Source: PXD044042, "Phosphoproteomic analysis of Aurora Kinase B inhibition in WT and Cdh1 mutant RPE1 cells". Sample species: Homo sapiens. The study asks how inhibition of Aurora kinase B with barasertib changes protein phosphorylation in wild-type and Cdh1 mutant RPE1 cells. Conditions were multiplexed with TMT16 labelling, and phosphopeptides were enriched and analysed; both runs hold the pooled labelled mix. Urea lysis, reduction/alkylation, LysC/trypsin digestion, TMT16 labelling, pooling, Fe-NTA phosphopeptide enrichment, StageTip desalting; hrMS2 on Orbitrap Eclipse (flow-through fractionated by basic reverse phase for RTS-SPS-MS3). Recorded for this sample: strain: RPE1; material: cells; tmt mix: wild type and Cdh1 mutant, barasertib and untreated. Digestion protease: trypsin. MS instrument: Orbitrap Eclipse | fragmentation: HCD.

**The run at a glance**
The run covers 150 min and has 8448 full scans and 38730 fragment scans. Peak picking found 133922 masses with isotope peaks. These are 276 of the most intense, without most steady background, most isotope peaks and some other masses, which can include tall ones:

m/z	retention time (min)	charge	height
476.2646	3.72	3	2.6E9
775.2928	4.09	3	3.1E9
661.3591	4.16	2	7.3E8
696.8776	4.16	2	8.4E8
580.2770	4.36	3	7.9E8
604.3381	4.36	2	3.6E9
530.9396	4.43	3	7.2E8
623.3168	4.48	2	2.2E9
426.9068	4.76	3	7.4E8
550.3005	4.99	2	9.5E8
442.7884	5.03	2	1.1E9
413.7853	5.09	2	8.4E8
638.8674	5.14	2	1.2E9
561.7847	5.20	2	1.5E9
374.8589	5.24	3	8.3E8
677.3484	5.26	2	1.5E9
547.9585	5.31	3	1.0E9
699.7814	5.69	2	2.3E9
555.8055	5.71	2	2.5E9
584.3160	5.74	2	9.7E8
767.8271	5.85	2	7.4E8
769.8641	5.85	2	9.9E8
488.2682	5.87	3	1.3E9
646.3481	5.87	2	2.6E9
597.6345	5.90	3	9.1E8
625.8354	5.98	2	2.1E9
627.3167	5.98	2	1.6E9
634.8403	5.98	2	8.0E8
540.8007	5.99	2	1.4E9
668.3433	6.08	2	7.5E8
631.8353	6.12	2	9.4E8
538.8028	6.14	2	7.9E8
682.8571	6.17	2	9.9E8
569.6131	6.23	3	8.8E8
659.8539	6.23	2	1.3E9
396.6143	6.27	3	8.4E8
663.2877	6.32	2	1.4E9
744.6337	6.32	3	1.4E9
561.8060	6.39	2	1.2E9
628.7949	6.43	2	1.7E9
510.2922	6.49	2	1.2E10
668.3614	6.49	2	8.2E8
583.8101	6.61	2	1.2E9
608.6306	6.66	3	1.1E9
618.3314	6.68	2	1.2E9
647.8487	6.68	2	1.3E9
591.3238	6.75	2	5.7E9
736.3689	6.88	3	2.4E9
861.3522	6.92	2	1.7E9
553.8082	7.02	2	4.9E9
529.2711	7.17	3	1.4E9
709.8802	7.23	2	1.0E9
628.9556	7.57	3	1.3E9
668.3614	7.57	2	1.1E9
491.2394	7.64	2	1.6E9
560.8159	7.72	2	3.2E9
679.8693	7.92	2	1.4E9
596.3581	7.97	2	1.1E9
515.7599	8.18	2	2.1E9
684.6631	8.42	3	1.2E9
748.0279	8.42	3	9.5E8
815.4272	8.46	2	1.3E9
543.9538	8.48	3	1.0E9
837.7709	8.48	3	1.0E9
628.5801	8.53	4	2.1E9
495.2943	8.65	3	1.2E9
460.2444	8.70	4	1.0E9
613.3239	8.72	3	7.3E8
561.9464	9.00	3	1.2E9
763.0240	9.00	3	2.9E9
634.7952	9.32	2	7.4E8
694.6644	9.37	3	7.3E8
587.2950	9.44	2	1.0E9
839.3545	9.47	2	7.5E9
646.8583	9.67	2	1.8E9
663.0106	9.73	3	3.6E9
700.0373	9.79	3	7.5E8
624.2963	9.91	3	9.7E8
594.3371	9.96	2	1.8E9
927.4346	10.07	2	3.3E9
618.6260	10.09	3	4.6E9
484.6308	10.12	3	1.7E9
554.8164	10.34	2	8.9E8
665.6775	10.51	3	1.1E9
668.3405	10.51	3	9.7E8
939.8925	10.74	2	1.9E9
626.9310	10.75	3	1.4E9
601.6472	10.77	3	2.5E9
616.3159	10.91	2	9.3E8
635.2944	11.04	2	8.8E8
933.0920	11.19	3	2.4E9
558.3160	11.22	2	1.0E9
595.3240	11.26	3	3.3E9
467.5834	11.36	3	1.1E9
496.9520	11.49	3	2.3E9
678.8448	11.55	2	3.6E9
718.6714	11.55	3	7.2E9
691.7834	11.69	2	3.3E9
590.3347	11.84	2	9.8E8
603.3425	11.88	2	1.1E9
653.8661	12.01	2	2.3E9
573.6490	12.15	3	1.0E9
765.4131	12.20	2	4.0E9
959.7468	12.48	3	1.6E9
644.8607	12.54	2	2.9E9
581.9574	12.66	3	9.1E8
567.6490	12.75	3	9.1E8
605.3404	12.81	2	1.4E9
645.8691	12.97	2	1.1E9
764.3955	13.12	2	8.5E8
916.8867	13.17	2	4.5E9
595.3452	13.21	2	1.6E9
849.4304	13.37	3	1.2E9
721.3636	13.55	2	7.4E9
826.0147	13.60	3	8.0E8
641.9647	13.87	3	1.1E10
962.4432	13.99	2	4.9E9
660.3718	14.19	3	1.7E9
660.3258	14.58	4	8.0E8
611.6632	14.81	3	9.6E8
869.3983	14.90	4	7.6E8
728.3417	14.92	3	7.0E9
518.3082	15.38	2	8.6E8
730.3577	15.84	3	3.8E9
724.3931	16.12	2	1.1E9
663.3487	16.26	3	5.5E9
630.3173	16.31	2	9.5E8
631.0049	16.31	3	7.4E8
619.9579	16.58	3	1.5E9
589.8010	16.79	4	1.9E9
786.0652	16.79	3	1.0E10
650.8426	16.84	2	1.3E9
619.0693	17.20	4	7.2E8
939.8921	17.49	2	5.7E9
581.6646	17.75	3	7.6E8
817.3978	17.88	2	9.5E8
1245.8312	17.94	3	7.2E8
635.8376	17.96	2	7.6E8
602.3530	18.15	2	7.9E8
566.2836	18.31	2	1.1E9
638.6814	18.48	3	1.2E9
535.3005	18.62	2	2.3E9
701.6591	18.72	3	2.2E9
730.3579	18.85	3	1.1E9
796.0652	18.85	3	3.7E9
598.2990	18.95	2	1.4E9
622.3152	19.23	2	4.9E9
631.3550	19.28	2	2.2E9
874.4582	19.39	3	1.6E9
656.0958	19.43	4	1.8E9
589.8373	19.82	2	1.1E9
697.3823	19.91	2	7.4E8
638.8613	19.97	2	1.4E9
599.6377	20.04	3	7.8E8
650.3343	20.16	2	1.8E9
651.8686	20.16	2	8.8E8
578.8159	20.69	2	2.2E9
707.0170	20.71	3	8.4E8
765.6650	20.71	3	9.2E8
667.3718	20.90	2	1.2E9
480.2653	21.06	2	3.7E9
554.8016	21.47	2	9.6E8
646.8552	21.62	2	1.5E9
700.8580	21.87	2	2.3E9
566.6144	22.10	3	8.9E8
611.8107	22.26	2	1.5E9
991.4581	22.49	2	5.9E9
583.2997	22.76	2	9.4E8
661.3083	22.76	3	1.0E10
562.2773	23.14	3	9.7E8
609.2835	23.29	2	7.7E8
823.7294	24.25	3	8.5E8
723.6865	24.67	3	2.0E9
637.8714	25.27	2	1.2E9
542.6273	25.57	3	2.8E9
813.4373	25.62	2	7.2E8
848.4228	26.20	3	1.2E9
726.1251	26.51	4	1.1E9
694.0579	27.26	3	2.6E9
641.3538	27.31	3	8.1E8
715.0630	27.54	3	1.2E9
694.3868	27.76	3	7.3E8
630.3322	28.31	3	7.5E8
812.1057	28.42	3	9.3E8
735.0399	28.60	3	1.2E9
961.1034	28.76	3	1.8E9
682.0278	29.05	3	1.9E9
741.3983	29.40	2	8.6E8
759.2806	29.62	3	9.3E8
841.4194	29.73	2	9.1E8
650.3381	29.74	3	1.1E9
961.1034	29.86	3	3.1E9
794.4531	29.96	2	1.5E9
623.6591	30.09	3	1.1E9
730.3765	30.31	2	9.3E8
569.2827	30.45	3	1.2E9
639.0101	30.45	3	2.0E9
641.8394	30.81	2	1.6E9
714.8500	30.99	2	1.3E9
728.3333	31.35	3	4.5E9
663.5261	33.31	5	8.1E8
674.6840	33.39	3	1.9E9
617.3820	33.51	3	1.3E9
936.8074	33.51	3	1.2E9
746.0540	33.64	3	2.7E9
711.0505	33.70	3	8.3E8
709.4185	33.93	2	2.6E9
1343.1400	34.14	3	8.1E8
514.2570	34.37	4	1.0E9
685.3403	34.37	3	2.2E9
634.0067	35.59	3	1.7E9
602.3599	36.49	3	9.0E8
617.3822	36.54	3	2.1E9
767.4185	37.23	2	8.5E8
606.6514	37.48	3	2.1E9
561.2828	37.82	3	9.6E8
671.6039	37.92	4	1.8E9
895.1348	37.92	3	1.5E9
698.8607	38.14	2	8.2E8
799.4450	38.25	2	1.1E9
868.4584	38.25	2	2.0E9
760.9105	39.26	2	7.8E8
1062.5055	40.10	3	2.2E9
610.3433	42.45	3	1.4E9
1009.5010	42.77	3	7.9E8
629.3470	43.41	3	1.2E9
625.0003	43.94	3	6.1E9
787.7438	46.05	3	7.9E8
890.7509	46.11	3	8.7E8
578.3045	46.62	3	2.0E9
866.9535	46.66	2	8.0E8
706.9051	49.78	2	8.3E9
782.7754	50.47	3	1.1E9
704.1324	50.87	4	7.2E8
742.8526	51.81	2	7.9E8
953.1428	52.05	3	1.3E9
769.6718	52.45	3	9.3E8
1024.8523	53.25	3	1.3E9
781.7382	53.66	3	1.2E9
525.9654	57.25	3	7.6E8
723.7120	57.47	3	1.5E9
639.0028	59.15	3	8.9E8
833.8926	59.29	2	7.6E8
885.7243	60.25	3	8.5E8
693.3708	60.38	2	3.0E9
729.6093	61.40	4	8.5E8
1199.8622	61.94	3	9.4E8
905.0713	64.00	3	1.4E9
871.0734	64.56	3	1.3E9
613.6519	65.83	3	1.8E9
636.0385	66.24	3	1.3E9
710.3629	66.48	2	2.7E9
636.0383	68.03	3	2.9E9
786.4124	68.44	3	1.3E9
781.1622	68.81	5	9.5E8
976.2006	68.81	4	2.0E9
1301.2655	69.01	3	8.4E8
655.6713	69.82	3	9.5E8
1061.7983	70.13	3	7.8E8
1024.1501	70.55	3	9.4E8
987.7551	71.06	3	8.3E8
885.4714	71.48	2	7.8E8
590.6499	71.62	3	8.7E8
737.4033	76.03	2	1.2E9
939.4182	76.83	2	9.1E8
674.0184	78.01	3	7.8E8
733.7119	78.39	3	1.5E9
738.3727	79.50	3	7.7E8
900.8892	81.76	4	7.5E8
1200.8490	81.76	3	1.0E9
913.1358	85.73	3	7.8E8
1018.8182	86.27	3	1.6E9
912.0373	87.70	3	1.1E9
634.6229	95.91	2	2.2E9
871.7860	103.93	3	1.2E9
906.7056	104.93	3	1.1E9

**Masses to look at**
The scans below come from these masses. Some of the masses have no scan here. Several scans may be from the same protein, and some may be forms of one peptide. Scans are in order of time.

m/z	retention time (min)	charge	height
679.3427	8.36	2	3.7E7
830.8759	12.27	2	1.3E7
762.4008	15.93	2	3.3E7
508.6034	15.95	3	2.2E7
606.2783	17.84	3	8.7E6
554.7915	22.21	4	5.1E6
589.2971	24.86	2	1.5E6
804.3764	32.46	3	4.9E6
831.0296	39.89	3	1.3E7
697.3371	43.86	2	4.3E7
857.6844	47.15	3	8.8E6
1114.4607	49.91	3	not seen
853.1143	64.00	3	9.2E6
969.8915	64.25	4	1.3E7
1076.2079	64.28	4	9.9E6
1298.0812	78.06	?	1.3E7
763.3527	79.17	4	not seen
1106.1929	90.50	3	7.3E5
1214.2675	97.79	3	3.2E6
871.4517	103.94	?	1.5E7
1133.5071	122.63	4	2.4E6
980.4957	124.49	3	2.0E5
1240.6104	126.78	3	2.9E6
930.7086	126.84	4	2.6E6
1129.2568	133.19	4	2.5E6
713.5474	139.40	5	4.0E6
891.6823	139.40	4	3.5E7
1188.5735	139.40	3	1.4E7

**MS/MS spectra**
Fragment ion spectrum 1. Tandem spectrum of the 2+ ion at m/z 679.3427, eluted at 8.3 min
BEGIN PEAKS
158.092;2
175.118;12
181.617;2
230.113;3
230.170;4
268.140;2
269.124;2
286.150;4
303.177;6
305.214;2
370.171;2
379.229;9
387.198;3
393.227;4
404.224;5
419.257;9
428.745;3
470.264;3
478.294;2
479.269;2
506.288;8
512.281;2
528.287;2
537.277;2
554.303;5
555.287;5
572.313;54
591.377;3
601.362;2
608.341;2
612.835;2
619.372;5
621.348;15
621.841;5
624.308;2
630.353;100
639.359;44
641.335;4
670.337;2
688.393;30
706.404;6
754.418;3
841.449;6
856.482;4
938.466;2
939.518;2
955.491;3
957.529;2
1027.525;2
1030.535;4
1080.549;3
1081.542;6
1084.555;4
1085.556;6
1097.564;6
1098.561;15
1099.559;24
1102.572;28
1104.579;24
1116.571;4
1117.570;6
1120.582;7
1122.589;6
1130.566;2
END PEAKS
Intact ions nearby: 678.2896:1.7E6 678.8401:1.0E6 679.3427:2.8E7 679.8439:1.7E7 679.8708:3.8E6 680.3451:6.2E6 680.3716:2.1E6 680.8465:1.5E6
Fragment ions: y1 +R = 175.118; y2 +Q = 303.177; y3 +T = 404.224; y5 +PA = 572.313; b1 +[+304.2071]-N = 419.257; b2 +S = 506.288; b3 +L = 619.372; y1-NH3 = 158.092; y2-NH3 = 286.150; y3-NH3 = 387.198; y5-H2O = 554.303; y5-NH3 = 555.287; y6-H3PO4 = 641.335; y7-H3PO4 = 754.418; y8-H3PO4 = 841.449; b3-H2O = 601.362; b4-H3PO4 = 688.393; b6-H3PO4 = 856.482; b7-H3PO4 = 957.529; a2 = 478.294; a3 = 591.377; parent-H3PO4^2 = 630.353; parent-H2O^2 = 670.337; int(TQ) = 230.113; whole tag = 305.214
Candidate peptides:
1. [+304.2071]-NSLS[+79.9663]PATQR	99%
From: Leiomodin-1 (LMOD1, P29536)

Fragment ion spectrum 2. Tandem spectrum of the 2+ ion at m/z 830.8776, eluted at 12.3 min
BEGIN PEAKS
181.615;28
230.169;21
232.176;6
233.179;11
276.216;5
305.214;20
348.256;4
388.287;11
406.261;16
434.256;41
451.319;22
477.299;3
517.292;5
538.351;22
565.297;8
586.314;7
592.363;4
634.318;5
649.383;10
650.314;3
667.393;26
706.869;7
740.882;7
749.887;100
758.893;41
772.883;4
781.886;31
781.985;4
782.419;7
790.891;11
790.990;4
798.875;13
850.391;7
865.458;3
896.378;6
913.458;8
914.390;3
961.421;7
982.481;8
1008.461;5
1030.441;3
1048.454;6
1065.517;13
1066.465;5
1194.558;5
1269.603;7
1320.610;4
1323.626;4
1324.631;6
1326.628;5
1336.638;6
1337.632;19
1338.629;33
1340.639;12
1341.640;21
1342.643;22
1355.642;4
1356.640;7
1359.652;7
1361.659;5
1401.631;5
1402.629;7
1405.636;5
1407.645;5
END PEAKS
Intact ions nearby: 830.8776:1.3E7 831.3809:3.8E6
Fragment ions: y1 +K[+304.2071] = 451.319; y2 +S = 538.351; y3 +E = 667.393; y4 +D = 782.419; y5 +M = 913.458; b1 +[+304.2071]-E = 434.256; y3-H2O = 649.383; y6-H3PO4 = 982.481; b2-CH4SO = 517.292; b3-H3PO4 = 650.314; b5-H3PO4 = 896.378; a1 = 406.261; parent-H3PO4^2 = 781.886; parent-CH4SO^2 = 798.875; whole tag = 305.214
Candidate peptides:
1. [+304.2071]-EM[+15.9949]S[+79.9663]MDESK[+304.2071]	60%
2. [+304.2071]-EMS[+79.9663]M[+15.9949]DESK[+304.2071]	40%
From: Leiomodin-1 (LMOD1, P29536)

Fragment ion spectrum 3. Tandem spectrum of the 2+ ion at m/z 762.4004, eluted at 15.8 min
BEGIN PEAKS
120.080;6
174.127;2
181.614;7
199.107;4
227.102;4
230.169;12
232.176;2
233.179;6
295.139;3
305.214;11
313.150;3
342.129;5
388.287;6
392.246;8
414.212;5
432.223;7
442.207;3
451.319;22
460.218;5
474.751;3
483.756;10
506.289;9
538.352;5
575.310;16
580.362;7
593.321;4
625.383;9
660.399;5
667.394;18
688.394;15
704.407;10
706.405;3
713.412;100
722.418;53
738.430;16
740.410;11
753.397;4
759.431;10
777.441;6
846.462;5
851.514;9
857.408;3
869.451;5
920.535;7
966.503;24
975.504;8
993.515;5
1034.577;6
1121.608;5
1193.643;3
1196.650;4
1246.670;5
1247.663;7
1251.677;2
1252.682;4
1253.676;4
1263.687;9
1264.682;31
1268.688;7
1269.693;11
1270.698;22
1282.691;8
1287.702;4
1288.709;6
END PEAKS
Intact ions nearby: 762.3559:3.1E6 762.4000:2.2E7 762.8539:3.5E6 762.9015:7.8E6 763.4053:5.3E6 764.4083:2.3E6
Fragment ions: y1 +K[+304.2071] = 451.319; y2 +E = 580.362; y3 +S = 667.394; y4 +A = 738.430; y5 +L = 851.514; b1 +[+304.2071]-S = 392.246; b2 +N = 506.289; b5 +S[+79.9663]LA = 857.408; y6-H3PO4 = 920.535; y7-H3PO4 = 1034.577; b3-H3PO4 = 575.310; b4-H3PO4 = 688.394; b5-H3PO4 = 759.431; b6-H3PO4 = 846.462; b7-H3PO4 = 975.504; parent-H3PO4^2 = 713.412; parent-H2O^2 = 753.397; whole tag = 305.214
Candidate peptides:
1. [+304.2071]-SNS[+79.9663]LASEK[+304.2071]	99%
From: TBC1 domain family member 4 (TBC1D4, O60343)

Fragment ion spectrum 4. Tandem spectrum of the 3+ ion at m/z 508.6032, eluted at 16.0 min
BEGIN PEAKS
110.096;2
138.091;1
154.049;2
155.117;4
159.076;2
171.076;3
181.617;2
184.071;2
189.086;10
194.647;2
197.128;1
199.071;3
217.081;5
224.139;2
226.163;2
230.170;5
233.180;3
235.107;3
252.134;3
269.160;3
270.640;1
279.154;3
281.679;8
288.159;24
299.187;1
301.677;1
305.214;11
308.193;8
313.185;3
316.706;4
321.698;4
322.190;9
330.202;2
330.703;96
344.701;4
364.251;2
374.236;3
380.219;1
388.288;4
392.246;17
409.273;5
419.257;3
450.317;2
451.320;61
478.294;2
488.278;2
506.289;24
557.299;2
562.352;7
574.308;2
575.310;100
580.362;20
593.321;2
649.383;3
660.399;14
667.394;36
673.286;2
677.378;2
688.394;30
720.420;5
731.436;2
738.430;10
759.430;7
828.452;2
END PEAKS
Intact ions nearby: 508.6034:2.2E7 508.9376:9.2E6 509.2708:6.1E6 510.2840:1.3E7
The same neutral mass as scan 3, in a different charge state and at about the same time. The peaks in common include that scan's b1, b2, y1, y2, y3 and y4.
Fragment ions: y1 +K[+304.2071] = 451.320; y1^2 = 226.163; y2 +E = 580.362; y3 +S = 667.394; y4 +A = 738.430; b1 +[+304.2071]-S = 392.246; b2 +N = 506.289; b3 +S[+79.9663] = 673.286; y2-H2O = 562.352; y2-H2O^2 = 281.679; y3-H2O = 649.383; y4-H2O = 720.420; b2-H2O = 488.278; b3-H3PO4 = 575.310; b4-H3PO4 = 688.394; b5-H3PO4 = 759.430; a1 = 364.251; a2 = 478.294; int(AS) = 159.076; int(SE-CO) = 189.086; int(SE-H2O) = 199.071; int(SE) = 217.081; whole tag = 305.214
Candidate peptides:
1. [+304.2071]-SNS[+79.9663]LASEK[+304.2071]	99%
From: TBC1 domain family member 4 (TBC1D4, O60343)

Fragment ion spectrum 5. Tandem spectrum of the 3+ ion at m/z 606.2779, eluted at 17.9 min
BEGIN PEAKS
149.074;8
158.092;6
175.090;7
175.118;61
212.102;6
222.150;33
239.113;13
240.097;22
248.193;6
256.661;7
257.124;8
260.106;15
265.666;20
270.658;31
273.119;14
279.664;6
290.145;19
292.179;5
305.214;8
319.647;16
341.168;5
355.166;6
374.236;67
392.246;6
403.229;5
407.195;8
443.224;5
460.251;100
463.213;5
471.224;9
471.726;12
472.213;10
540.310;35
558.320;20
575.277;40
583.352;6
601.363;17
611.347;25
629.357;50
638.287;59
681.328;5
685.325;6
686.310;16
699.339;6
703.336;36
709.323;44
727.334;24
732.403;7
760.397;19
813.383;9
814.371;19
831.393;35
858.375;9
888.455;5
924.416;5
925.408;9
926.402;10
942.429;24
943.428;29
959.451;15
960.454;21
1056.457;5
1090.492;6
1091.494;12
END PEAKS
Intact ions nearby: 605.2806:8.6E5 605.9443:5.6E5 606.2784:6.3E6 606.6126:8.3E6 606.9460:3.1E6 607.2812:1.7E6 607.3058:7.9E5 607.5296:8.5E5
Fragment ions: y1 +R = 175.118; y2 +D = 290.145; y3 +L = 403.229; y4 +G = 460.251; y5 +D = 575.277; y6 +Q = 703.336; y7 +Q = 831.393; y8 +Q = 959.451; y9 +M = 1090.492; b1 +[+304.2071]-S[+79.9663] = 472.213; b4 +PSA = 727.334; b5 +M = 858.375; y1-NH3 = 158.092; y2-NH3 = 273.119; y4-NH3 = 443.224; y6-H2O = 685.325; y6-NH3 = 686.310; y7-H2O = 813.383; y7-NH3 = 814.371; y7-H2O^2 = 407.195; y8-NH3 = 942.429; y8-H2O^2 = 471.224; b3-H3PO4 = 558.320; b3-H2O = 638.287; b4-H3PO4 = 629.357; b4-H2O = 709.323; b5-H3PO4 = 760.397; b6-H3PO4 = 888.455; a4 = 699.339; int(QQ) = 257.124; int(MQ) = 260.106; whole tag = 305.214
Candidate peptides:
1. [+304.2071]-S[+79.9663]PSAMQQQDGLDR	99%
From: TBC1 domain family member 4 (TBC1D4, O60343)

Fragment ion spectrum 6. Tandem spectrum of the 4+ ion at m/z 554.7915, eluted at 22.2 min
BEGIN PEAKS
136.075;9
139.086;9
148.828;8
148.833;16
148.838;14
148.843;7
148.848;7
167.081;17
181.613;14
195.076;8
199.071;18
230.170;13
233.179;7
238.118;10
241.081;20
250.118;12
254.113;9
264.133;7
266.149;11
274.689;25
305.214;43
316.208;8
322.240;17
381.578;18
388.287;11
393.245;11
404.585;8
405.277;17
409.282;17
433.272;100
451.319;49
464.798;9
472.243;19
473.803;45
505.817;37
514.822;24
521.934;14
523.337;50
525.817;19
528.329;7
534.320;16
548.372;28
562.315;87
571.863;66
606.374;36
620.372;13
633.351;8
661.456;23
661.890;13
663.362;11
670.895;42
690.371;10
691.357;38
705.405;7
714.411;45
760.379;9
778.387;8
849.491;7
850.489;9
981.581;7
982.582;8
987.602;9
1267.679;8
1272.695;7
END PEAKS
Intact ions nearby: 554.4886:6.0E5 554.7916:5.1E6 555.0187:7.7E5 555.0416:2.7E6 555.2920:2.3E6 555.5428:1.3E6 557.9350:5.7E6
Fragment ions: y1 +K[+304.2071] = 451.319; y3 +PL = 661.456; y4^2 +R = 409.282; y5^2 +E = 473.803; y5^3 = 316.208; y6^2 +V = 523.337; y7^2 +P = 571.863; y7^3 = 381.578; b1 +[+304.2071]-Q = 433.272; b2 +E = 562.315; b3 +E = 691.357; b4 +S = 778.387; y5-H2O^2 = 464.798; y6-NH3^2 = 514.822; y8-H3PO4^2 = 606.374; y9-H3PO4^2 = 670.895; y10-H3PO4^2 = 714.411; b4-H2O = 760.379; a1 = 405.277; a2 = 534.320; a3 = 663.362; whole tag = 305.214
Candidate peptides:
1. [+304.2071]-QEESES[+79.9663]PVERPLK[+304.2071]	99%
From: SRSF protein kinase 1 (SRPK1, Q96SB4)

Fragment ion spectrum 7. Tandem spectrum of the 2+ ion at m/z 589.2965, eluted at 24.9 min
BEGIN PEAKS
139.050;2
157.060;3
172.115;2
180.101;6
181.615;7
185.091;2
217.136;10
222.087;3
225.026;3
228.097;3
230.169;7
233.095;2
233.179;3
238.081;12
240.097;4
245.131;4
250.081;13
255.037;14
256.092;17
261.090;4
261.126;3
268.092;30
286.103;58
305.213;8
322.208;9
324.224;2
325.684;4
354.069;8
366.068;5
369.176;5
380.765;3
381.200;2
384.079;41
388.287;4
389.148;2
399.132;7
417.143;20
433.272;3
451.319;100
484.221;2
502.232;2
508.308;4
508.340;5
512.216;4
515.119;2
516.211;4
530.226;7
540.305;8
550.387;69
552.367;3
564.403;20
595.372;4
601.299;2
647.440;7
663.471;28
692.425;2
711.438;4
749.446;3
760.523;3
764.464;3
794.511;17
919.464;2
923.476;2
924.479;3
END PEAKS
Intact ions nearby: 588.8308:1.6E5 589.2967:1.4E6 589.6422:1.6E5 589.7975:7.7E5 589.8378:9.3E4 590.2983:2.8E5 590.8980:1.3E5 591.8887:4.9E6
Fragment ions: y1 +K[+304.2071] = 451.319; y2 +V = 550.387; y3 +I = 663.471; b4 = 515.119; b4-H3PO4 = 417.143; b5-H3PO4 = 530.226; parent-H3PO4^2 = 540.305; whole tag = 305.213
Candidate peptides:
1. [+42.0106]-AS[+79.9663]M[+15.9949]SIVK[+304.2071]	50%
2. [+42.0106]-ASM[+15.9949]S[+79.9663]IVK[+304.2071]	45%
From: 5-hydroxytryptamine receptor 3D (HTR3D, Q70Z44)

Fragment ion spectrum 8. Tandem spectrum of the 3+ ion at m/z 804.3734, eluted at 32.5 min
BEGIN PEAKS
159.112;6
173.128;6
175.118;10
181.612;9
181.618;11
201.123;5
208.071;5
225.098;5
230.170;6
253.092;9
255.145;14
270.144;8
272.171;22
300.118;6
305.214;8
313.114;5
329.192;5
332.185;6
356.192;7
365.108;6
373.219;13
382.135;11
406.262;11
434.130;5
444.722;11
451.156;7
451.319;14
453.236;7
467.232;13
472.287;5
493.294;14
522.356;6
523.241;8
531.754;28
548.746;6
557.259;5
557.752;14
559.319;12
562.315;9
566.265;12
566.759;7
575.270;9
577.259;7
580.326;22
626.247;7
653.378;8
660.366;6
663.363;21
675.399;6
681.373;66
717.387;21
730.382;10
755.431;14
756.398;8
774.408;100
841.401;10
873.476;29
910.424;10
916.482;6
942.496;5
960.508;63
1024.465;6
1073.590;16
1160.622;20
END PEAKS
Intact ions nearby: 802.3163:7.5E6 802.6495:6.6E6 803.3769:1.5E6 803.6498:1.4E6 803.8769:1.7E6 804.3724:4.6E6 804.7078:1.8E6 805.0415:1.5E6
Fragment ions: y1 +R = 175.118; y2 +P = 272.171; y3 +T = 373.219; y4 +V = 472.287; y5 +S = 559.319; y6 +T = 660.366; y7 +G = 717.387; y8 +G = 774.408; y9 +V = 873.476; y10 +S = 960.508; y11 +L = 1073.590; y12 +S = 1160.622; b1 +[+304.2071]-T = 406.262; b2 +S = 493.294; b3 +S = 580.326; b4 +T = 681.373; b5 +C[+57.0215] = 841.401; y2-NH3 = 255.145; y3-NH3 = 356.192; y8-H2O = 756.398; y10-H2O = 942.496; b3-H2O = 562.315; b4-H2O = 663.363; b6-H3PO4 = 910.424; b7-H3PO4 = 1024.465; a4 = 653.378; int(SL-CO) = 173.128; int(SL) = 201.123; whole tag = 305.214
Candidate peptides:
1. [+304.2071]-TSSTC[+57.0215]S[+79.9663]NESLSVGGTSVTPR	95%
From: TBC1 domain family member 4 (TBC1D4, O60343)

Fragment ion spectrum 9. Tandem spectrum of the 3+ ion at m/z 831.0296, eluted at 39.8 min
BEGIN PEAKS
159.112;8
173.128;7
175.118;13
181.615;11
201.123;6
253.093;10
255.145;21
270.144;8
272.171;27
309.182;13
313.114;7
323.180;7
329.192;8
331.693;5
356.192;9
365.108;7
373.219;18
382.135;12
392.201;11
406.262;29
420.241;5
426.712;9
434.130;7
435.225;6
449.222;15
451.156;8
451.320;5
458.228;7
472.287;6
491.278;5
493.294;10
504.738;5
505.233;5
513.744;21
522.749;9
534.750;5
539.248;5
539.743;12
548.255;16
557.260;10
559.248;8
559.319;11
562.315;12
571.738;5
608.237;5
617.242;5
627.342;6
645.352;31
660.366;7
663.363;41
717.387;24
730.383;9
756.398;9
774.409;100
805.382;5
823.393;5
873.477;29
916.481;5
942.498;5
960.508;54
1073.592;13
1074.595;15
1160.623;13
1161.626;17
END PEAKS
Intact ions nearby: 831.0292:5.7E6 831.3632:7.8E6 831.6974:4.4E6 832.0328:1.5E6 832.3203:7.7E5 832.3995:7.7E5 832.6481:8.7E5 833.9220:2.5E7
Relative to scan 8, the neutral mass is about 79.97 Da heavier. The peaks in common include scan 8's y5, y6, y7, y8, y9, y10, y11 and y12.
Fragment ions: y1 +R = 175.118; y2 +P = 272.171; y3 +T = 373.219; y4 +V = 472.287; y5 +S = 559.319; y6 +T = 660.366; y7 +G = 717.387; y8 +G = 774.409; y9 +V = 873.477; y10 +S = 960.508; y11 +L = 1073.592; y12 +S = 1160.623; b1 +[+304.2071]-T = 406.262; b2 +S = 493.294; y2-NH3 = 255.145; y3-NH3 = 356.192; y8-H2O = 756.398; y10-H2O = 942.498; b3-H3PO4 = 562.315; b4-H3PO4 = 663.363; b5-H3PO4 = 823.393; int(SL-CO) = 173.128; int(SL) = 201.123; y11 isotope = 1074.595; y12 isotope = 1161.626
Candidate peptides:
1. [+304.2071]-TSS[+79.9663]TC[+57.0215]S[+79.9663]NESLSVGGTSVTPR	75%
2. [+304.2071]-TSST[+79.9663]C[+57.0215]S[+79.9663]NESLSVGGTSVTPR	20%
From: TBC1 domain family member 4 (TBC1D4, O60343)

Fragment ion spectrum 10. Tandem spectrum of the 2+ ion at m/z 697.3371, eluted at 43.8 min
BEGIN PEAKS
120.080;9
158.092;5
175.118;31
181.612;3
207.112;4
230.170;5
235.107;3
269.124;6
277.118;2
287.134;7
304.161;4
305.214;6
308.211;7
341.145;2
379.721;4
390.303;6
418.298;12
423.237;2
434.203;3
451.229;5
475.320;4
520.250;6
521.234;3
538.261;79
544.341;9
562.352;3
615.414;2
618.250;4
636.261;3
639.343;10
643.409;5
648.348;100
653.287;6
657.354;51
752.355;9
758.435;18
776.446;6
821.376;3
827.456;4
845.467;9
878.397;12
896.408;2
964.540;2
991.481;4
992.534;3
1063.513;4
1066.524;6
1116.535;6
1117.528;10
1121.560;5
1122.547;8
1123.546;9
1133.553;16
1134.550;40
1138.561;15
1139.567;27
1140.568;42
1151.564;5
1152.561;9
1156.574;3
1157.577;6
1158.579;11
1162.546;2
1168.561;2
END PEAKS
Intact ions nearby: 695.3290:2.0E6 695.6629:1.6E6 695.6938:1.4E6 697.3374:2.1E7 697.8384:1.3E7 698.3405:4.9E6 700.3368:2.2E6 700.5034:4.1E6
Fragment ions: y1 +R = 175.118; y2 +E = 304.161; y3 +F = 451.229; y4 +S = 538.261; y5 +D = 653.287; y6 +V = 752.355; b1 +[+304.2071]-L = 418.298; b2 +G = 475.320; y1-NH3 = 158.092; y2-NH3 = 287.134; y3-NH3 = 434.203; y4-H2O = 520.250; y4-NH3 = 521.234; y5-NH3 = 636.261; y7-H3PO4 = 821.376; y8-H3PO4 = 878.397; b3-H3PO4 = 544.341; b4-H3PO4 = 643.409; b5-H3PO4 = 758.435; b6-H3PO4 = 845.467; b7-H3PO4 = 992.534; a1 = 390.303; parent-H3PO4^2 = 648.348; int(SF-CO) = 207.112; int(SF) = 235.107; int(FE) = 277.118; Imm-F = 120.080; whole tag = 305.214
Candidate peptides:
1. [+304.2071]-LGS[+79.9663]VDSFER	99%
From: TBC1 domain family member 4 (TBC1D4, O60343)

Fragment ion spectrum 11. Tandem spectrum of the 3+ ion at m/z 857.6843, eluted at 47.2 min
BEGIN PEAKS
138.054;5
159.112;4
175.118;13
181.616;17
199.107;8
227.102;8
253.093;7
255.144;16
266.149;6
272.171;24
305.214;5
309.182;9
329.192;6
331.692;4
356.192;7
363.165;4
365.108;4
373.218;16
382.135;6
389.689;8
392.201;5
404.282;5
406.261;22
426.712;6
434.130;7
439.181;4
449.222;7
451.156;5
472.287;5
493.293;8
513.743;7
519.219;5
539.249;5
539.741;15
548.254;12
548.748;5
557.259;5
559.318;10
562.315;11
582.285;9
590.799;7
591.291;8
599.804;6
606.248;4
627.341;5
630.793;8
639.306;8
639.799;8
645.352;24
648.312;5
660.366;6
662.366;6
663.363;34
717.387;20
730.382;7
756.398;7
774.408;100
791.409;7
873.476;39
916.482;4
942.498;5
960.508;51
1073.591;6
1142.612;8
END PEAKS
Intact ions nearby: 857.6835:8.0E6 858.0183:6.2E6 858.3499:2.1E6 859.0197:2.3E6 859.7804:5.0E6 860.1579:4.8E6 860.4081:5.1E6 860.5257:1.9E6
Compared with scan 8, this peptide measures about 159.93 Da heavier. The peaks in common include that scan's y4, y5, y6, y7, y8, y9, y10 and y11.
Fragment ions: y1 +R = 175.118; y2 +P = 272.171; y3 +T = 373.218; y4 +V = 472.287; y5 +S = 559.318; y6 +T = 660.366; y7 +G = 717.387; y8 +G = 774.408; y9 +V = 873.476; y10 +S = 960.508; y11 +L = 1073.591; b1 +[+304.2071]-T = 406.261; b2 +S = 493.293; y2-NH3 = 255.144; y3-NH3 = 356.192; y8-H2O = 756.398; y10-H2O = 942.498; y12-H3PO4 = 1142.612; b3-H3PO4 = 562.315; b4-H3PO4 = 663.363; int(TP) = 199.107; whole tag = 305.214
Candidate peptides:
1. [+304.2071]-TSS[+79.9663]TC[+57.0215]S[+79.9663]NES[+79.9663]LSVGGTSVTPR	70%
2. [+304.2071]-TSST[+79.9663]C[+57.0215]S[+79.9663]NES[+79.9663]LSVGGTSVTPR	20%
From: TBC1 domain family member 4 (TBC1D4, O60343)

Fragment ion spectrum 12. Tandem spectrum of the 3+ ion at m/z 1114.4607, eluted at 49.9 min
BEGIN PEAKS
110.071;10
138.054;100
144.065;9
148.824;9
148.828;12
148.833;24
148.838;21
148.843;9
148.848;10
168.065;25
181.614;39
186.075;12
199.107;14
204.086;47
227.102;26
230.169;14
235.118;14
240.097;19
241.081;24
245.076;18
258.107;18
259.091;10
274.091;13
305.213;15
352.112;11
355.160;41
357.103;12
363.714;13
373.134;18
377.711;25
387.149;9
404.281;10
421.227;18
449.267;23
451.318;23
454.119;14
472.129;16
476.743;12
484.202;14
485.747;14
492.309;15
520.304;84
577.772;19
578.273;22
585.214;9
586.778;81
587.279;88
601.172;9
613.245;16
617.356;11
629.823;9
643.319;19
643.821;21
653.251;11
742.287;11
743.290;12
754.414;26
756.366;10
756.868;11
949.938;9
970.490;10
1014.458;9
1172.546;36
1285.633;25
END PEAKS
Fragment ions: b2 +[+304.2071]-GS = 449.267; b3 +A = 520.304; b4 +P = 617.356; b5 +H = 754.414; b5^2 = 377.711; b6^2 +S = 421.227; b7 +E = 970.490; b7^2 = 485.747; b9 +SD = 1172.546; b9^2 = 586.778; b10 +L = 1285.633; b10^2 = 643.319; b12^2 +PE = 756.366; y2-H2O = 245.076; y3-H2O = 373.134; b7-H2O^2 = 476.743; b9-H2O^2 = 577.772; a3 = 492.309; int(PEQ) = 355.160; int(EQE) = 387.149; int(PEQE) = 484.202; int(PEQEE) = 613.245; int(PHSESD) = 653.251; int(PEQEEE) = 742.287; Imm-H = 110.071; whole tag = 305.213; b9-H2O^2 isotope = 578.273; b9^2 isotope = 587.279; b10^2 isotope = 643.821; b12^2 isotope = 756.868
Candidate peptides:
1. [+304.2071]-GSAPHSESDLPEQEEEILGS[+79.9663]DDDEQED	90%
From: SRSF protein kinase 1 (SRPK1, Q96SB4)

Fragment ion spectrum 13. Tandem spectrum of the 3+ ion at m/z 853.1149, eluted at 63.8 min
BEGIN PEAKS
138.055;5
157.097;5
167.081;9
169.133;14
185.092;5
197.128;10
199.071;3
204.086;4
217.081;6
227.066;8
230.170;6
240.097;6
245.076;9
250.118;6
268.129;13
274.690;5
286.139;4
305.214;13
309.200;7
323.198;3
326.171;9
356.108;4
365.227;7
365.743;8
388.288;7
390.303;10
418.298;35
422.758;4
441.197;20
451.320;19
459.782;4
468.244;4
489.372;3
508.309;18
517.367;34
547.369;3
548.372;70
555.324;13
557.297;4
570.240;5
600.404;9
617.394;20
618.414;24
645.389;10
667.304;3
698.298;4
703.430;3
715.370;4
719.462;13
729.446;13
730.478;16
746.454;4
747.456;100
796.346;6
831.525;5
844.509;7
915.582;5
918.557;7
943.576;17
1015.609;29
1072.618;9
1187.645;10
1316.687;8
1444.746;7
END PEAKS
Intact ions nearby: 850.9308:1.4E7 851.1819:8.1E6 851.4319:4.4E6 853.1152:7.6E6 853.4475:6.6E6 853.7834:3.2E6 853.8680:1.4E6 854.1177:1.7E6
Fragment ions: y1 +K[+304.2071] = 451.320; y2 +P = 548.372; y2^2 = 274.690; y3 +S[+79.9663] = 715.370; y7^2 = 557.297; b1 +[+304.2071]-L = 418.298; b2 +V = 517.367; b3 +T = 618.414; b4 +E = 747.456; b5 +P = 844.509; b6 +V = 943.576; b7 +E = 1072.618; b8 +D = 1187.645; b9 +E = 1316.687; b10 +Q = 1444.746; y3-H3PO4 = 617.394; y3-H3PO4^2 = 309.200; y4-H3PO4 = 730.478; y4-H3PO4^2 = 365.743; y5-H3PO4 = 831.525; y6-H3PO4 = 918.557; y6-H3PO4^2 = 459.782; y7-H3PO4 = 1015.609; y7-H3PO4^2 = 508.309; b3-H2O = 600.404; b4-H2O = 729.446; a1 = 390.303; a2 = 489.372; a4 = 719.462; a6 = 915.582; int(PS-CO) = 157.097; int(PS-H2O) = 167.081; int(PV-CO) = 169.133; int(PS) = 185.092; int(PV) = 197.128; int(ED-CO) = 217.081; int(ED-H2O) = 227.066; int(ED) = 245.076; int(PST-H2O) = 268.129; int(PST) = 286.139; int(EPV) = 326.171; int(PVED) = 441.197; int(PVEDE) = 570.240; int(PVEDEQ) = 698.298; whole tag = 305.214
Candidate peptides:
1. [+304.2071]-LVTEPVEDEQPSTLS[+79.9663]PK[+304.2071]	99%
From: a variant or close relative of Isoform 2 of Calcium-activated potassium channel subunit alpha-1 (KCNMA1, Q12791-2)

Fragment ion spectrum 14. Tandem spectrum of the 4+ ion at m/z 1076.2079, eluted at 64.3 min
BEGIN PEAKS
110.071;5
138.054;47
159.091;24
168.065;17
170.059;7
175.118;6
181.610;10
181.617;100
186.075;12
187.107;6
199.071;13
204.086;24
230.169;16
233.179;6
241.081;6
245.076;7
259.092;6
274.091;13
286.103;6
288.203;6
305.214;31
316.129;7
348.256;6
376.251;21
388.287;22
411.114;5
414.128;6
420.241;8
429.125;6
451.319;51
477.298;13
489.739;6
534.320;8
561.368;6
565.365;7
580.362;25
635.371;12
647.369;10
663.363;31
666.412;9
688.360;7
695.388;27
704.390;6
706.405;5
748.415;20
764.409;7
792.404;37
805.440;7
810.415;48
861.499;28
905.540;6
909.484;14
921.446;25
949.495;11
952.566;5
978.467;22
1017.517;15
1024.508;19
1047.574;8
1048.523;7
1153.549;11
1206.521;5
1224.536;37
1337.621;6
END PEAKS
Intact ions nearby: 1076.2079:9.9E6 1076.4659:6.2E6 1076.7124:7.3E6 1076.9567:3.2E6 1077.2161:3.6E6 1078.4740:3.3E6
Fragment ions: y1 +K[+304.2071] = 451.319; y2 +E = 580.362; y3 +D = 695.388; y4 +D = 810.415; y5 +V = 909.484; y6 +D = 1024.508; y7 +E = 1153.549; b1 +[+304.2071]-A = 376.251; b2 +T = 477.298; b3 +G = 534.320; b4 +E = 663.363; b5 +E = 792.404; b6 +E = 921.446; b7 +G = 978.467; b9 +MD = 1224.536; b10 +I = 1337.621; b12^2 +QK[+304.2071] = 949.495; b9-H2O = 1206.521; b14-H3PO4^2 = 1048.523; a1 = 348.256; a4 = 635.371; a5 = 764.409; int(EE-H2O) = 241.081; int(ED) = 245.076; int(EE) = 259.092; int(EW) = 316.129; int(QK[+304.2071]) = 561.368; Imm-W = 159.091; whole tag = 305.214
Candidate peptides:
1. [+304.2071]-ATGEEEGMDIQK[+304.2071]S[+79.9663]ENEDDS[+79.9663]EWEDVDDEK[+304.2071]	99%
From: Protein LTV1 homolog (LTV1, Q96GA3)

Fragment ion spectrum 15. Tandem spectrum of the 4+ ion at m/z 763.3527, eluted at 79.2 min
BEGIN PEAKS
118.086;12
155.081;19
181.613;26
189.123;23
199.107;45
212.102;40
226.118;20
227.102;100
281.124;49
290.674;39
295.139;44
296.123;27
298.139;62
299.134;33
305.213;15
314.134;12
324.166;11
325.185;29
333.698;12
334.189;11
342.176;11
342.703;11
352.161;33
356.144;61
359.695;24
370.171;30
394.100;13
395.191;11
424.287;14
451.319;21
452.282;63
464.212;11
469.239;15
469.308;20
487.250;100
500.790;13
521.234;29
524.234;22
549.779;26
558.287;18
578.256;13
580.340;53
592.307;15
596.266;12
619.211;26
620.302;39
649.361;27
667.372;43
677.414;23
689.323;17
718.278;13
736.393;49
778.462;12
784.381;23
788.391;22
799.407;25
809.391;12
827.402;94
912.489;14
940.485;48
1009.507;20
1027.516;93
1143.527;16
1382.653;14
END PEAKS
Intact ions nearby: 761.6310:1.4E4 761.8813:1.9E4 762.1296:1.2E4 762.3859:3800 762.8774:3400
Fragment ions: no ion series assigned
Candidate peptides: not identified

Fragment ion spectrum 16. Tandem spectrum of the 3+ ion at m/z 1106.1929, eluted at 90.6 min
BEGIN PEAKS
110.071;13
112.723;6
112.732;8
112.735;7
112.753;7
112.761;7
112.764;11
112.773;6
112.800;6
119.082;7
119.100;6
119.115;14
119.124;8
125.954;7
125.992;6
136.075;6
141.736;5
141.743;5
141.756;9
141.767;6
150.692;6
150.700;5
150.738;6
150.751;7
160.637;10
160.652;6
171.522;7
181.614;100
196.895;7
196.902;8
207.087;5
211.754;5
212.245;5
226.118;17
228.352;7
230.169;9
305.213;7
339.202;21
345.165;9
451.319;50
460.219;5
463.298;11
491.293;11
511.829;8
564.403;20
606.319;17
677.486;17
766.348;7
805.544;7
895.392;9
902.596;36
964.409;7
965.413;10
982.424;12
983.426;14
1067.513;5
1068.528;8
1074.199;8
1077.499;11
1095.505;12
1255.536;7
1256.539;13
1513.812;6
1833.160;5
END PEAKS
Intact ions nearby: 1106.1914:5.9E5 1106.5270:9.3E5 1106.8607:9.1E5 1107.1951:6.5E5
Fragment ions: y1 +K[+304.2071] = 451.319; y2 +I = 564.403; y3 +L = 677.486; y4 +Q = 805.544; y5 +P = 902.596; b1 +[+304.2071]-W = 491.293; b2 +D = 606.319; b3 +C[+57.0215] = 766.348; b4 +E = 895.392; b5 +S = 982.424; b6 +I = 1095.505; b7 +C[+57.0215] = 1255.536; b5-H2O = 964.409; b6-H2O = 1077.499; a1 = 463.298; a6 = 1067.513; int(PQL) = 339.202; Imm-H = 110.071; Imm-Y = 136.075; whole tag = 305.213; b5 isotope = 983.426
Candidate peptides:
1. [+304.2071]-WDC[+57.0215]ESIC[+57.0215]STYS[+79.9663]NLYNHPQLIK[+304.2071]	25%
2. [+304.2071]-WDC[+57.0215]ESIC[+57.0215]STYSNLY[+79.9663]NHPQLIK[+304.2071]	25%
3. [+304.2071]-WDC[+57.0215]ESIC[+57.0215]S[+79.9663]TYSNLYNHPQLIK[+304.2071]	20%
4. [+304.2071]-WDC[+57.0215]ESIC[+57.0215]ST[+79.9663]YSNLYNHPQLIK[+304.2071]	15%
From: Protein LTV1 homolog (LTV1, Q96GA3)

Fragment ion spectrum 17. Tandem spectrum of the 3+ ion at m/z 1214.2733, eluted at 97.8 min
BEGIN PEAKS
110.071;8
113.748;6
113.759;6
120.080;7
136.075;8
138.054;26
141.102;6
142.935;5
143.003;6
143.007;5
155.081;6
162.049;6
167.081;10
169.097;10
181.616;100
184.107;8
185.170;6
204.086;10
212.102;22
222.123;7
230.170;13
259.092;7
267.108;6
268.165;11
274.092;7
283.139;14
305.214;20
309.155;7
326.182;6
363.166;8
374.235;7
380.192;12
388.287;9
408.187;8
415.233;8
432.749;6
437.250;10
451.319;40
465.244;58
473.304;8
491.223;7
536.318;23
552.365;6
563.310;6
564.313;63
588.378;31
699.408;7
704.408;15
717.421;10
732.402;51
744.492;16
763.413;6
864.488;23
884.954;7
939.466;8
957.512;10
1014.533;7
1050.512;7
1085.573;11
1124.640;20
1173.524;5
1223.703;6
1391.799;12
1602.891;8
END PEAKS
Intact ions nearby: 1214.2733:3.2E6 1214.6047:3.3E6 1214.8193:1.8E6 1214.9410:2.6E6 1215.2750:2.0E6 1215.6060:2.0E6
Fragment ions: y1 +K[+304.2071] = 451.319; y2 +H = 588.378; y3 +E = 717.421; y4 +F = 864.488; y4^2 = 432.749; y6 +FI = 1124.640; y7 +V = 1223.703; y9 +PA = 1391.799; y11 +PN = 1602.891; b1 +[+304.2071]-C[+57.0215] = 465.244; b2 +V = 564.313; b4 +PA = 732.402; b7 +PGA = 957.512; b8 +G = 1014.533; b9 +A = 1085.573; y3-H2O = 699.408; a1 = 437.250; a2 = 536.318; a4 = 704.408; int(PA-CO) = 141.102; int(PG) = 155.081; int(PA) = 169.097; int(PN-CO) = 184.107; int(PN) = 212.102; int(EH) = 267.108; int(VPA) = 268.165; int(NPA) = 283.139; int(PNP) = 309.155; int(PNPA) = 380.192; int(PAVF) = 415.233; Imm-H = 110.071; Imm-F = 120.080; whole tag = 305.214
Candidate peptides:
1. [+304.2071]-C[+57.0215]VPAPGAGASGGTS[+79.9663]PSATQPNPAVFIFEHK[+304.2071]	45%
2. [+304.2071]-C[+57.0215]VPAPGAGAS[+79.9663]GGTSPSATQPNPAVFIFEHK[+304.2071]	20%
3. [+304.2071]-C[+57.0215]VPAPGAGASGGTSPS[+79.9663]ATQPNPAVFIFEHK[+304.2071]	10%
4. [+304.2071]-C[+57.0215]VPAPGAGASGGT[+79.9663]SPSATQPNPAVFIFEHK[+304.2071]	10%
5. another sequence or form	15%
From: TBC1 domain family member 4 (TBC1D4, O60343)

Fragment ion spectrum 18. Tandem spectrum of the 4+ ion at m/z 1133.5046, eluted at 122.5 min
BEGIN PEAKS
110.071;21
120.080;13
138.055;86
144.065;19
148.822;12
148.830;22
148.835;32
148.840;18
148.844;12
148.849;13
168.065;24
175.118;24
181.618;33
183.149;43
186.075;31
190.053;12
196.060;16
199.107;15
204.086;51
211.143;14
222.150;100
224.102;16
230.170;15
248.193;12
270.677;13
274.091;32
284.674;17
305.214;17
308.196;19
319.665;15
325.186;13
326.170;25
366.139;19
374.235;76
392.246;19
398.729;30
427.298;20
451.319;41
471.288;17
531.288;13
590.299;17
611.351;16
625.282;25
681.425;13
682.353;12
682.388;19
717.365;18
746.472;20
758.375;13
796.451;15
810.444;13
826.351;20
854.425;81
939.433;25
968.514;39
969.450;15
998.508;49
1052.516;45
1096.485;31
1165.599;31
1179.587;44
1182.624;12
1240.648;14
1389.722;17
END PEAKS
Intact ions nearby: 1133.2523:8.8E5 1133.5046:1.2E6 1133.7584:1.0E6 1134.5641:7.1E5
Fragment ions: y1 +R = 175.118; y4 +NLE = 531.288; y5 +W = 717.365; y6 +H = 854.425; y7 +D = 969.450; y9 +PI = 1179.587; y9^2 = 590.299; y11 +PI = 1389.722; b7 = 1096.485; b2-H3PO4 = 471.288; b4-H3PO4 = 681.425; b5-H3PO4 = 796.451; b7-H3PO4 = 998.508; int(PPL) = 308.196; int(PLD) = 326.170; int(PPLDSD) = 625.282; Imm-H = 110.071; whole tag = 305.214
Candidate peptides:
1. [+304.2071]-S[+79.9663]PPLDSDPPIPIDDC[+57.0215]C[+57.0215]WHM[+15.9949]EPLS[+79.9663]PIPIDHWNLER via the M+2 peak	85%
2. another sequence or form	15%
From: Structure-specific endonuclease subunit SLX4 (SLX4, Q8IY92)

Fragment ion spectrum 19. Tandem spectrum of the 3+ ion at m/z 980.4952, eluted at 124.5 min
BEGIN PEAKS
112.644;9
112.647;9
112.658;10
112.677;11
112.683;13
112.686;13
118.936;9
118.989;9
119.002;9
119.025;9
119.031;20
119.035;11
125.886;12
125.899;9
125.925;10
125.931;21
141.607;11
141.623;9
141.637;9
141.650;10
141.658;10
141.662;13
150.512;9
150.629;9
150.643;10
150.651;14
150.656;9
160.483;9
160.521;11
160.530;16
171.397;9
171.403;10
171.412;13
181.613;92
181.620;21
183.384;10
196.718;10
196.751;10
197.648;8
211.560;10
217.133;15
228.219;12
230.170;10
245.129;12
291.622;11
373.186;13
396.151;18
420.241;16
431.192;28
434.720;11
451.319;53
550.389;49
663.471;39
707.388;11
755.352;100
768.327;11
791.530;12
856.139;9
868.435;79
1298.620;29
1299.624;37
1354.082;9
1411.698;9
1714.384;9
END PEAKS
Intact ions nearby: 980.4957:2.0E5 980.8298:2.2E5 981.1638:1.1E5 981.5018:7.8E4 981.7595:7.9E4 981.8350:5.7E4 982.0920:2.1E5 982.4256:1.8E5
Fragment ions: y1 +K[+304.2071] = 451.319; y2 +V = 550.389; y3 +I = 663.471; y4 +Q = 791.530; b1 +[+304.2071]-D = 420.241; b4 +YGD = 755.352; b5 +L = 868.435; b9 = 1298.620; b10 +I = 1411.698; int(PFQ) = 373.186; int(PFAD) = 431.192; b9 isotope = 1299.624
Candidate peptides:
1. [+304.2071]-DYGDLPFADIPNDS[+79.9663]PFQIVK[+304.2071]	90%
From: Arginase-1 (ARG1, P05089)

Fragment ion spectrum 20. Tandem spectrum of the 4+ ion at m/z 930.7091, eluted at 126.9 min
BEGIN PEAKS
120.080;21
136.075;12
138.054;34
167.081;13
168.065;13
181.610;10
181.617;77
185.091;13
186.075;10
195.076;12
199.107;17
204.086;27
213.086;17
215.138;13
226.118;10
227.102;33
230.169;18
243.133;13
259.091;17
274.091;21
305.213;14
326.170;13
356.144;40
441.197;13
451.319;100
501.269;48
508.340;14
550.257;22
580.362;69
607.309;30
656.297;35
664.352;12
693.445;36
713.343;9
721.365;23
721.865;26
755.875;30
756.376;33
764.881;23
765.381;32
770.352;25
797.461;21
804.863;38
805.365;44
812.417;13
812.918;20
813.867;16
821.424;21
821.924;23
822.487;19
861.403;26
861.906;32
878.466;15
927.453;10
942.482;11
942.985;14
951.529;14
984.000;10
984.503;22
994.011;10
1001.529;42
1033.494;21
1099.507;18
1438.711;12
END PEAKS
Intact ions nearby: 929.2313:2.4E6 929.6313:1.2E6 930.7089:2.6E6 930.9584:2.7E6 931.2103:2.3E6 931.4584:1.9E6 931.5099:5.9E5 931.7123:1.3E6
Fragment ions: y1 +K[+304.2071] = 451.319; y2 +E = 580.362; y3 +L = 693.445; y4 +E = 822.487; y5 +E = 951.529; b6 = 1099.507; b6^2 = 550.257; b8^2 +PD = 656.297; b10^2 +ID = 770.352; b11^2 +S = 813.867; b6-H3PO4 = 1001.529; b6-H3PO4^2 = 501.269; b8-H3PO4^2 = 607.309; b10-H3PO4^2 = 721.365; b11-H3PO4^2 = 764.881; b11-H2O^2 = 804.863; b12-H3PO4^2 = 821.424; b12-H2O^2 = 861.403; b14-H3PO4^2 = 942.482; int(SP-H2O) = 167.081; int(SP) = 185.091; int(PE-CO) = 199.107; int(DP) = 213.086; int(TL) = 215.138; int(PE) = 227.102; int(LE) = 243.133; int(EE) = 259.091; int(PDI) = 326.170; int(PEE) = 356.144; int(DPDI) = 441.197; whole tag = 305.213; b10-H3PO4^2 isotope = 721.865; b11-H3PO4^2 isotope = 765.381; b11-H2O^2 isotope = 805.365; b12-H3PO4^2 isotope = 821.924; b12-H2O^2 isotope = 861.906; b14-H3PO4^2 isotope = 942.985
Candidate peptides:
1. [+304.2071]-RQVS[+79.9663]EDPDIDSLLETLSPEEMEELEK[+304.2071]	90%
From: Leiomodin-1 (LMOD1, P29536)

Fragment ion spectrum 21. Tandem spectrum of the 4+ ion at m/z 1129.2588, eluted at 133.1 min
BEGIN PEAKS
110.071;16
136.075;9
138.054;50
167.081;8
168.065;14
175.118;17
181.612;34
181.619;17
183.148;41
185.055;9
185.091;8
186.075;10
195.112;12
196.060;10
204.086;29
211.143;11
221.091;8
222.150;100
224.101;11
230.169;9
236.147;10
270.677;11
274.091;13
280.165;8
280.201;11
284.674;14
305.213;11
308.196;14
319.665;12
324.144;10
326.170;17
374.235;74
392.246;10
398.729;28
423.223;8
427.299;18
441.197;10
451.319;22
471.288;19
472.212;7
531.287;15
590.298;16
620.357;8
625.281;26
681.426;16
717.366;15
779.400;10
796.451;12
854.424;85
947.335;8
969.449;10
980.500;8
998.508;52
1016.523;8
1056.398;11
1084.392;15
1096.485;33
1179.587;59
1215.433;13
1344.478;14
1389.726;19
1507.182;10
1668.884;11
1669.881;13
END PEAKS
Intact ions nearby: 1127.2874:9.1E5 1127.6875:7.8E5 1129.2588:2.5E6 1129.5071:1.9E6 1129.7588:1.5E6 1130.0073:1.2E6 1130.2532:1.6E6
Fragment ions: y1 +R = 175.118; y4 +NLE = 531.287; y5 +W = 717.366; y6 +H = 854.424; y7 +D = 969.449; y9 +PI = 1179.587; y9^2 = 590.298; y11 +PI = 1389.726; b1 +[+304.2071]-S[+79.9663] = 472.212; b4 +PPL = 779.400; b7 +DSD = 1096.485; y14-H3PO4 = 1668.884; b2-H3PO4 = 471.288; b4-H3PO4 = 681.426; b5-H3PO4 = 796.451; b7-H3PO4 = 998.508; int(PPL) = 308.196; int(PLD) = 326.170; int(PPLD) = 423.223; int(PIDD) = 441.197; int(PPLDSD) = 625.281; Imm-H = 110.071; whole tag = 305.213; y14-H3PO4 isotope = 1669.881
Candidate peptides:
1. [+304.2071]-S[+79.9663]PPLDSDPPIPIDDC[+57.0215]C[+57.0215]WHMEPLS[+79.9663]PIPIDHWNLER via the M+1 peak	90%
From: Structure-specific endonuclease subunit SLX4 (SLX4, Q8IY92)

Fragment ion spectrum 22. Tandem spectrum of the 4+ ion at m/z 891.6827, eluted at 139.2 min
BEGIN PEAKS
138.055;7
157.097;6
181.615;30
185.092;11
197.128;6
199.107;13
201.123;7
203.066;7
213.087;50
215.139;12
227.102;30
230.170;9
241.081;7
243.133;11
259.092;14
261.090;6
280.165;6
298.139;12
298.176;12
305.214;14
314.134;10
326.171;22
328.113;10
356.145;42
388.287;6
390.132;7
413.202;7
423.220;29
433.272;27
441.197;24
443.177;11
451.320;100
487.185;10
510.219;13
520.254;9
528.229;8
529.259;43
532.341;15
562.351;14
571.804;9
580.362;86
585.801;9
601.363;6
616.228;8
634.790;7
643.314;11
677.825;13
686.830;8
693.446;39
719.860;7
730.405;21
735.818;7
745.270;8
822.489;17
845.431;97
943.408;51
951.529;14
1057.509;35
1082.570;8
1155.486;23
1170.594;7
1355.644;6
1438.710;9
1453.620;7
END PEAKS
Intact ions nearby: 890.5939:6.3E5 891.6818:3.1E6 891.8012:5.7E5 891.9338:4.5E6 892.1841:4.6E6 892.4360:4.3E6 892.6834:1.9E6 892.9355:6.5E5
Relative to scan 20, the neutral mass is about 156.11 Da lighter. Recurring here: that scan's y1, y2, y3, y4 and y5. Moved by the same mass: scan 20's b6 to 943.408 (b5 here).
Fragment ions: y1 +K[+304.2071] = 451.320; y2 +E = 580.362; y3 +L = 693.446; y4 +E = 822.489; y5 +E = 951.529; y6 +M = 1082.570; b1 +[+304.2071]-Q = 433.272; b2 +V = 532.341; b5 +S[+79.9663]ED = 943.408; b7 +PD = 1155.486; y2-H2O = 562.351; b3-H3PO4 = 601.363; b4-H3PO4 = 730.405; b5-H3PO4 = 845.431; b7-H3PO4 = 1057.509; b8-H3PO4 = 1170.594; int(SP-CO) = 157.097; int(SP) = 185.092; int(TL-H2O) = 197.128; int(PE-CO) = 199.107; int(SL) = 201.123; int(DS) = 203.066; int(DP) = 213.087; int(TL) = 215.139; int(PE) = 227.102; int(EE-H2O) = 241.081; int(LE) = 243.133; int(EE) = 259.092; int(EM) = 261.090; int(LSP-H2O) = 280.165; int(LSP) = 298.176; int(SPE) = 314.134; int(PDI) = 326.171; int(DPD) = 328.113; int(PEE) = 356.145; int(EEM) = 390.132; int(DPDI) = 441.197; int(SPEE) = 443.177; int(PEEM) = 487.185; int(PDIDS) = 528.229; int(PEEME) = 616.228; int(PEEMEE) = 745.270; whole tag = 305.214
Candidate peptides:
1. [+304.2071]-QVS[+79.9663]EDPDIDSLLETLSPEEMEELEK[+304.2071]	99%
From: Leiomodin-1 (LMOD1, P29536)

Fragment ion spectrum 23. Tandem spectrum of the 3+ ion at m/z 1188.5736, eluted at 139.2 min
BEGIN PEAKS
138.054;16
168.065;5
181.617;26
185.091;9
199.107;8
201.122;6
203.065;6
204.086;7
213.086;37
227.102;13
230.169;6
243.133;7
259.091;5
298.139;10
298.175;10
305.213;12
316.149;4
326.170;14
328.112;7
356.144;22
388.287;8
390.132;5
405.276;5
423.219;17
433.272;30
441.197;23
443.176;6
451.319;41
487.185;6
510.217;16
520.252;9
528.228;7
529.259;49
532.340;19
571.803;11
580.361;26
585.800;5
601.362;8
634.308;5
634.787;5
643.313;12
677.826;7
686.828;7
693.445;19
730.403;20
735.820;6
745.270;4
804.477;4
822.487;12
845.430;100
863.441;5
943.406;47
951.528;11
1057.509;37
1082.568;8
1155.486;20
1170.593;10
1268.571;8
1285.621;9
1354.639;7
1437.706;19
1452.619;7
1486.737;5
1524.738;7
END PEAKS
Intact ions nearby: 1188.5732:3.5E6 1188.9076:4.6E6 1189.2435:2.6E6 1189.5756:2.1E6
The same neutral mass as scan 22, in a different charge state and at about the same time. Recurring here: that scan's b5, b7, y1, y2, y3, y4, y5 and y6.
Fragment ions: y1 +K[+304.2071] = 451.319; y2 +E = 580.361; y3 +L = 693.445; y4 +E = 822.487; y5 +E = 951.528; y6 +M = 1082.568; y9 +PEE = 1437.706; y10 +S = 1524.738; b1 +[+304.2071]-Q = 433.272; b2 +V = 532.340; b5 +S[+79.9663]ED = 943.406; b7 +PD = 1155.486; b8 +I = 1268.571; y4-H2O = 804.477; b3-H3PO4 = 601.362; b4-H3PO4 = 730.403; b5-H3PO4 = 845.430; b7-H3PO4 = 1057.509; b8-H3PO4 = 1170.593; b9-H3PO4 = 1285.621; b10-H2O = 1452.619; a1 = 405.276; int(SP) = 185.091; int(PE-CO) = 199.107; int(SL) = 201.122; int(DS) = 203.065; int(DP) = 213.086; int(PE) = 227.102; int(LE) = 243.133; int(EE) = 259.091; int(IDS-H2O) = 298.139; int(LSP) = 298.175; int(IDS) = 316.149; int(PDI) = 326.170; int(DPD) = 328.112; int(PEE) = 356.144; int(EEM) = 390.132; int(DPDI) = 441.197; int(SPEE) = 443.176; int(PEEM) = 487.185; int(PDIDS) = 528.228; int(PEEMEE) = 745.270; whole tag = 305.213
Candidate peptides:
1. [+304.2071]-QVS[+79.9663]EDPDIDSLLETLSPEEMEELEK[+304.2071]	99%
From: Leiomodin-1 (LMOD1, P29536)

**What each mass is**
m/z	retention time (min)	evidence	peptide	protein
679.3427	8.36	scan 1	[+304.2071]-NSLS[+79.9663]PATQR	LMOD1
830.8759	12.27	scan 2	[+304.2071]-EM[+15.9949]S[+79.9663]MDESK[+304.2071] (site uncertain)	LMOD1
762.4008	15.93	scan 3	[+304.2071]-SNS[+79.9663]LASEK[+304.2071]	TBC1D4
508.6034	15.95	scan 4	[+304.2071]-SNS[+79.9663]LASEK[+304.2071]	TBC1D4
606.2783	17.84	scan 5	[+304.2071]-S[+79.9663]PSAMQQQDGLDR	TBC1D4
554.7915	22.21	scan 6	[+304.2071]-QEESES[+79.9663]PVERPLK[+304.2071]	SRPK1
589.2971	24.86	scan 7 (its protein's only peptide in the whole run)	[+42.0106]-AS[+79.9663]M[+15.9949]SIVK[+304.2071] (site uncertain)	HTR3D (rests on one peptide)
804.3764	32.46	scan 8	[+304.2071]-TSSTC[+57.0215]S[+79.9663]NESLSVGGTSVTPR	TBC1D4
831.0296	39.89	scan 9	[+304.2071]-TSS[+79.9663]TC[+57.0215]S[+79.9663]NESLSVGGTSVTPR (site uncertain)	TBC1D4
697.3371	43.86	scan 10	[+304.2071]-LGS[+79.9663]VDSFER	TBC1D4
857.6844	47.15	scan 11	[+304.2071]-TSS[+79.9663]TC[+57.0215]S[+79.9663]NES[+79.9663]LSVGGTSVTPR (site uncertain)	TBC1D4
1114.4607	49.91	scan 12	[+304.2071]-GSAPHSESDLPEQEEEILGS[+79.9663]DDDEQED	SRPK1
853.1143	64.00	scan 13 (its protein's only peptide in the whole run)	[+304.2071]-LVTEPVEDEQPSTLS[+79.9663]PK[+304.2071]	a variant or close relative of KCNMA1 (rests on one peptide)
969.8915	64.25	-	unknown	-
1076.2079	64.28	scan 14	[+304.2071]-ATGEEEGMDIQK[+304.2071]S[+79.9663]ENEDDS[+79.9663]EWEDVDDEK[+304.2071]	LTV1
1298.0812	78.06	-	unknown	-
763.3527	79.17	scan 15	unknown	-
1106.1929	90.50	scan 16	[+304.2071]-WDC[+57.0215]ESIC[+57.0215]STYS[+79.9663]NLYNHPQLIK[+304.2071] (site uncertain)	LTV1
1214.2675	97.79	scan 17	[+304.2071]-C[+57.0215]VPAPGAGASGGTS[+79.9663]PSATQPNPAVFIFEHK[+304.2071] (site uncertain)	TBC1D4
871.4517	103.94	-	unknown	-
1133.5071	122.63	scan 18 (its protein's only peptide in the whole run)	[+304.2071]-S[+79.9663]PPLDSDPPIPIDDC[+57.0215]C[+57.0215]WHM[+15.9949]EPLS[+79.9663]PIPIDHWNLER via the M+2 peak	SLX4 (rests on one peptide)
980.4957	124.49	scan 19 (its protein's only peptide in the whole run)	[+304.2071]-DYGDLPFADIPNDS[+79.9663]PFQIVK[+304.2071]	ARG1 (rests on one peptide)
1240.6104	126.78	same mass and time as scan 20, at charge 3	[+304.2071]-RQVS[+79.9663]EDPDIDSLLETLSPEEMEELEK[+304.2071]	LMOD1
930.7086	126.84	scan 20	[+304.2071]-RQVS[+79.9663]EDPDIDSLLETLSPEEMEELEK[+304.2071]	LMOD1
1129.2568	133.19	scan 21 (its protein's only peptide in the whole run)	[+304.2071]-S[+79.9663]PPLDSDPPIPIDDC[+57.0215]C[+57.0215]WHMEPLS[+79.9663]PIPIDHWNLER via the M+1 peak	SLX4 (rests on one peptide)
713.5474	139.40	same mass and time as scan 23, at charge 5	[+304.2071]-QVS[+79.9663]EDPDIDSLLETLSPEEMEELEK[+304.2071]	LMOD1
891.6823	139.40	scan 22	[+304.2071]-QVS[+79.9663]EDPDIDSLLETLSPEEMEELEK[+304.2071]	LMOD1
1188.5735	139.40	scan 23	[+304.2071]-QVS[+79.9663]EDPDIDSLLETLSPEEMEELEK[+304.2071]	LMOD1

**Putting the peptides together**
- Scans 1, 2, 20, 22 and 23: 4 peptides of Leiomodin-1 (LMOD1, P29536). These scans cover residues 9-34, 83-90 and 552-560 of its 600 residues.
- Scans 3, 4, 5, 8, 9, 10, 11 and 17: 5 peptides of TBC1 domain family member 4 (TBC1D4, O60343). These scans cover residues 93-122, 586-602, 749-768 and 787-799 of its 1298 residues.
- Scans 6 and 12: 2 peptides of SRSF protein kinase 1 (SRPK1, Q96SB4). These scans cover residues 32-58 and 306-318 of its 655 residues.
- Scans 14 and 16: 2 peptides of Protein LTV1 homolog (LTV1, Q96GA3). These scans cover residues 170-197 and 348-368 of its 475 residues.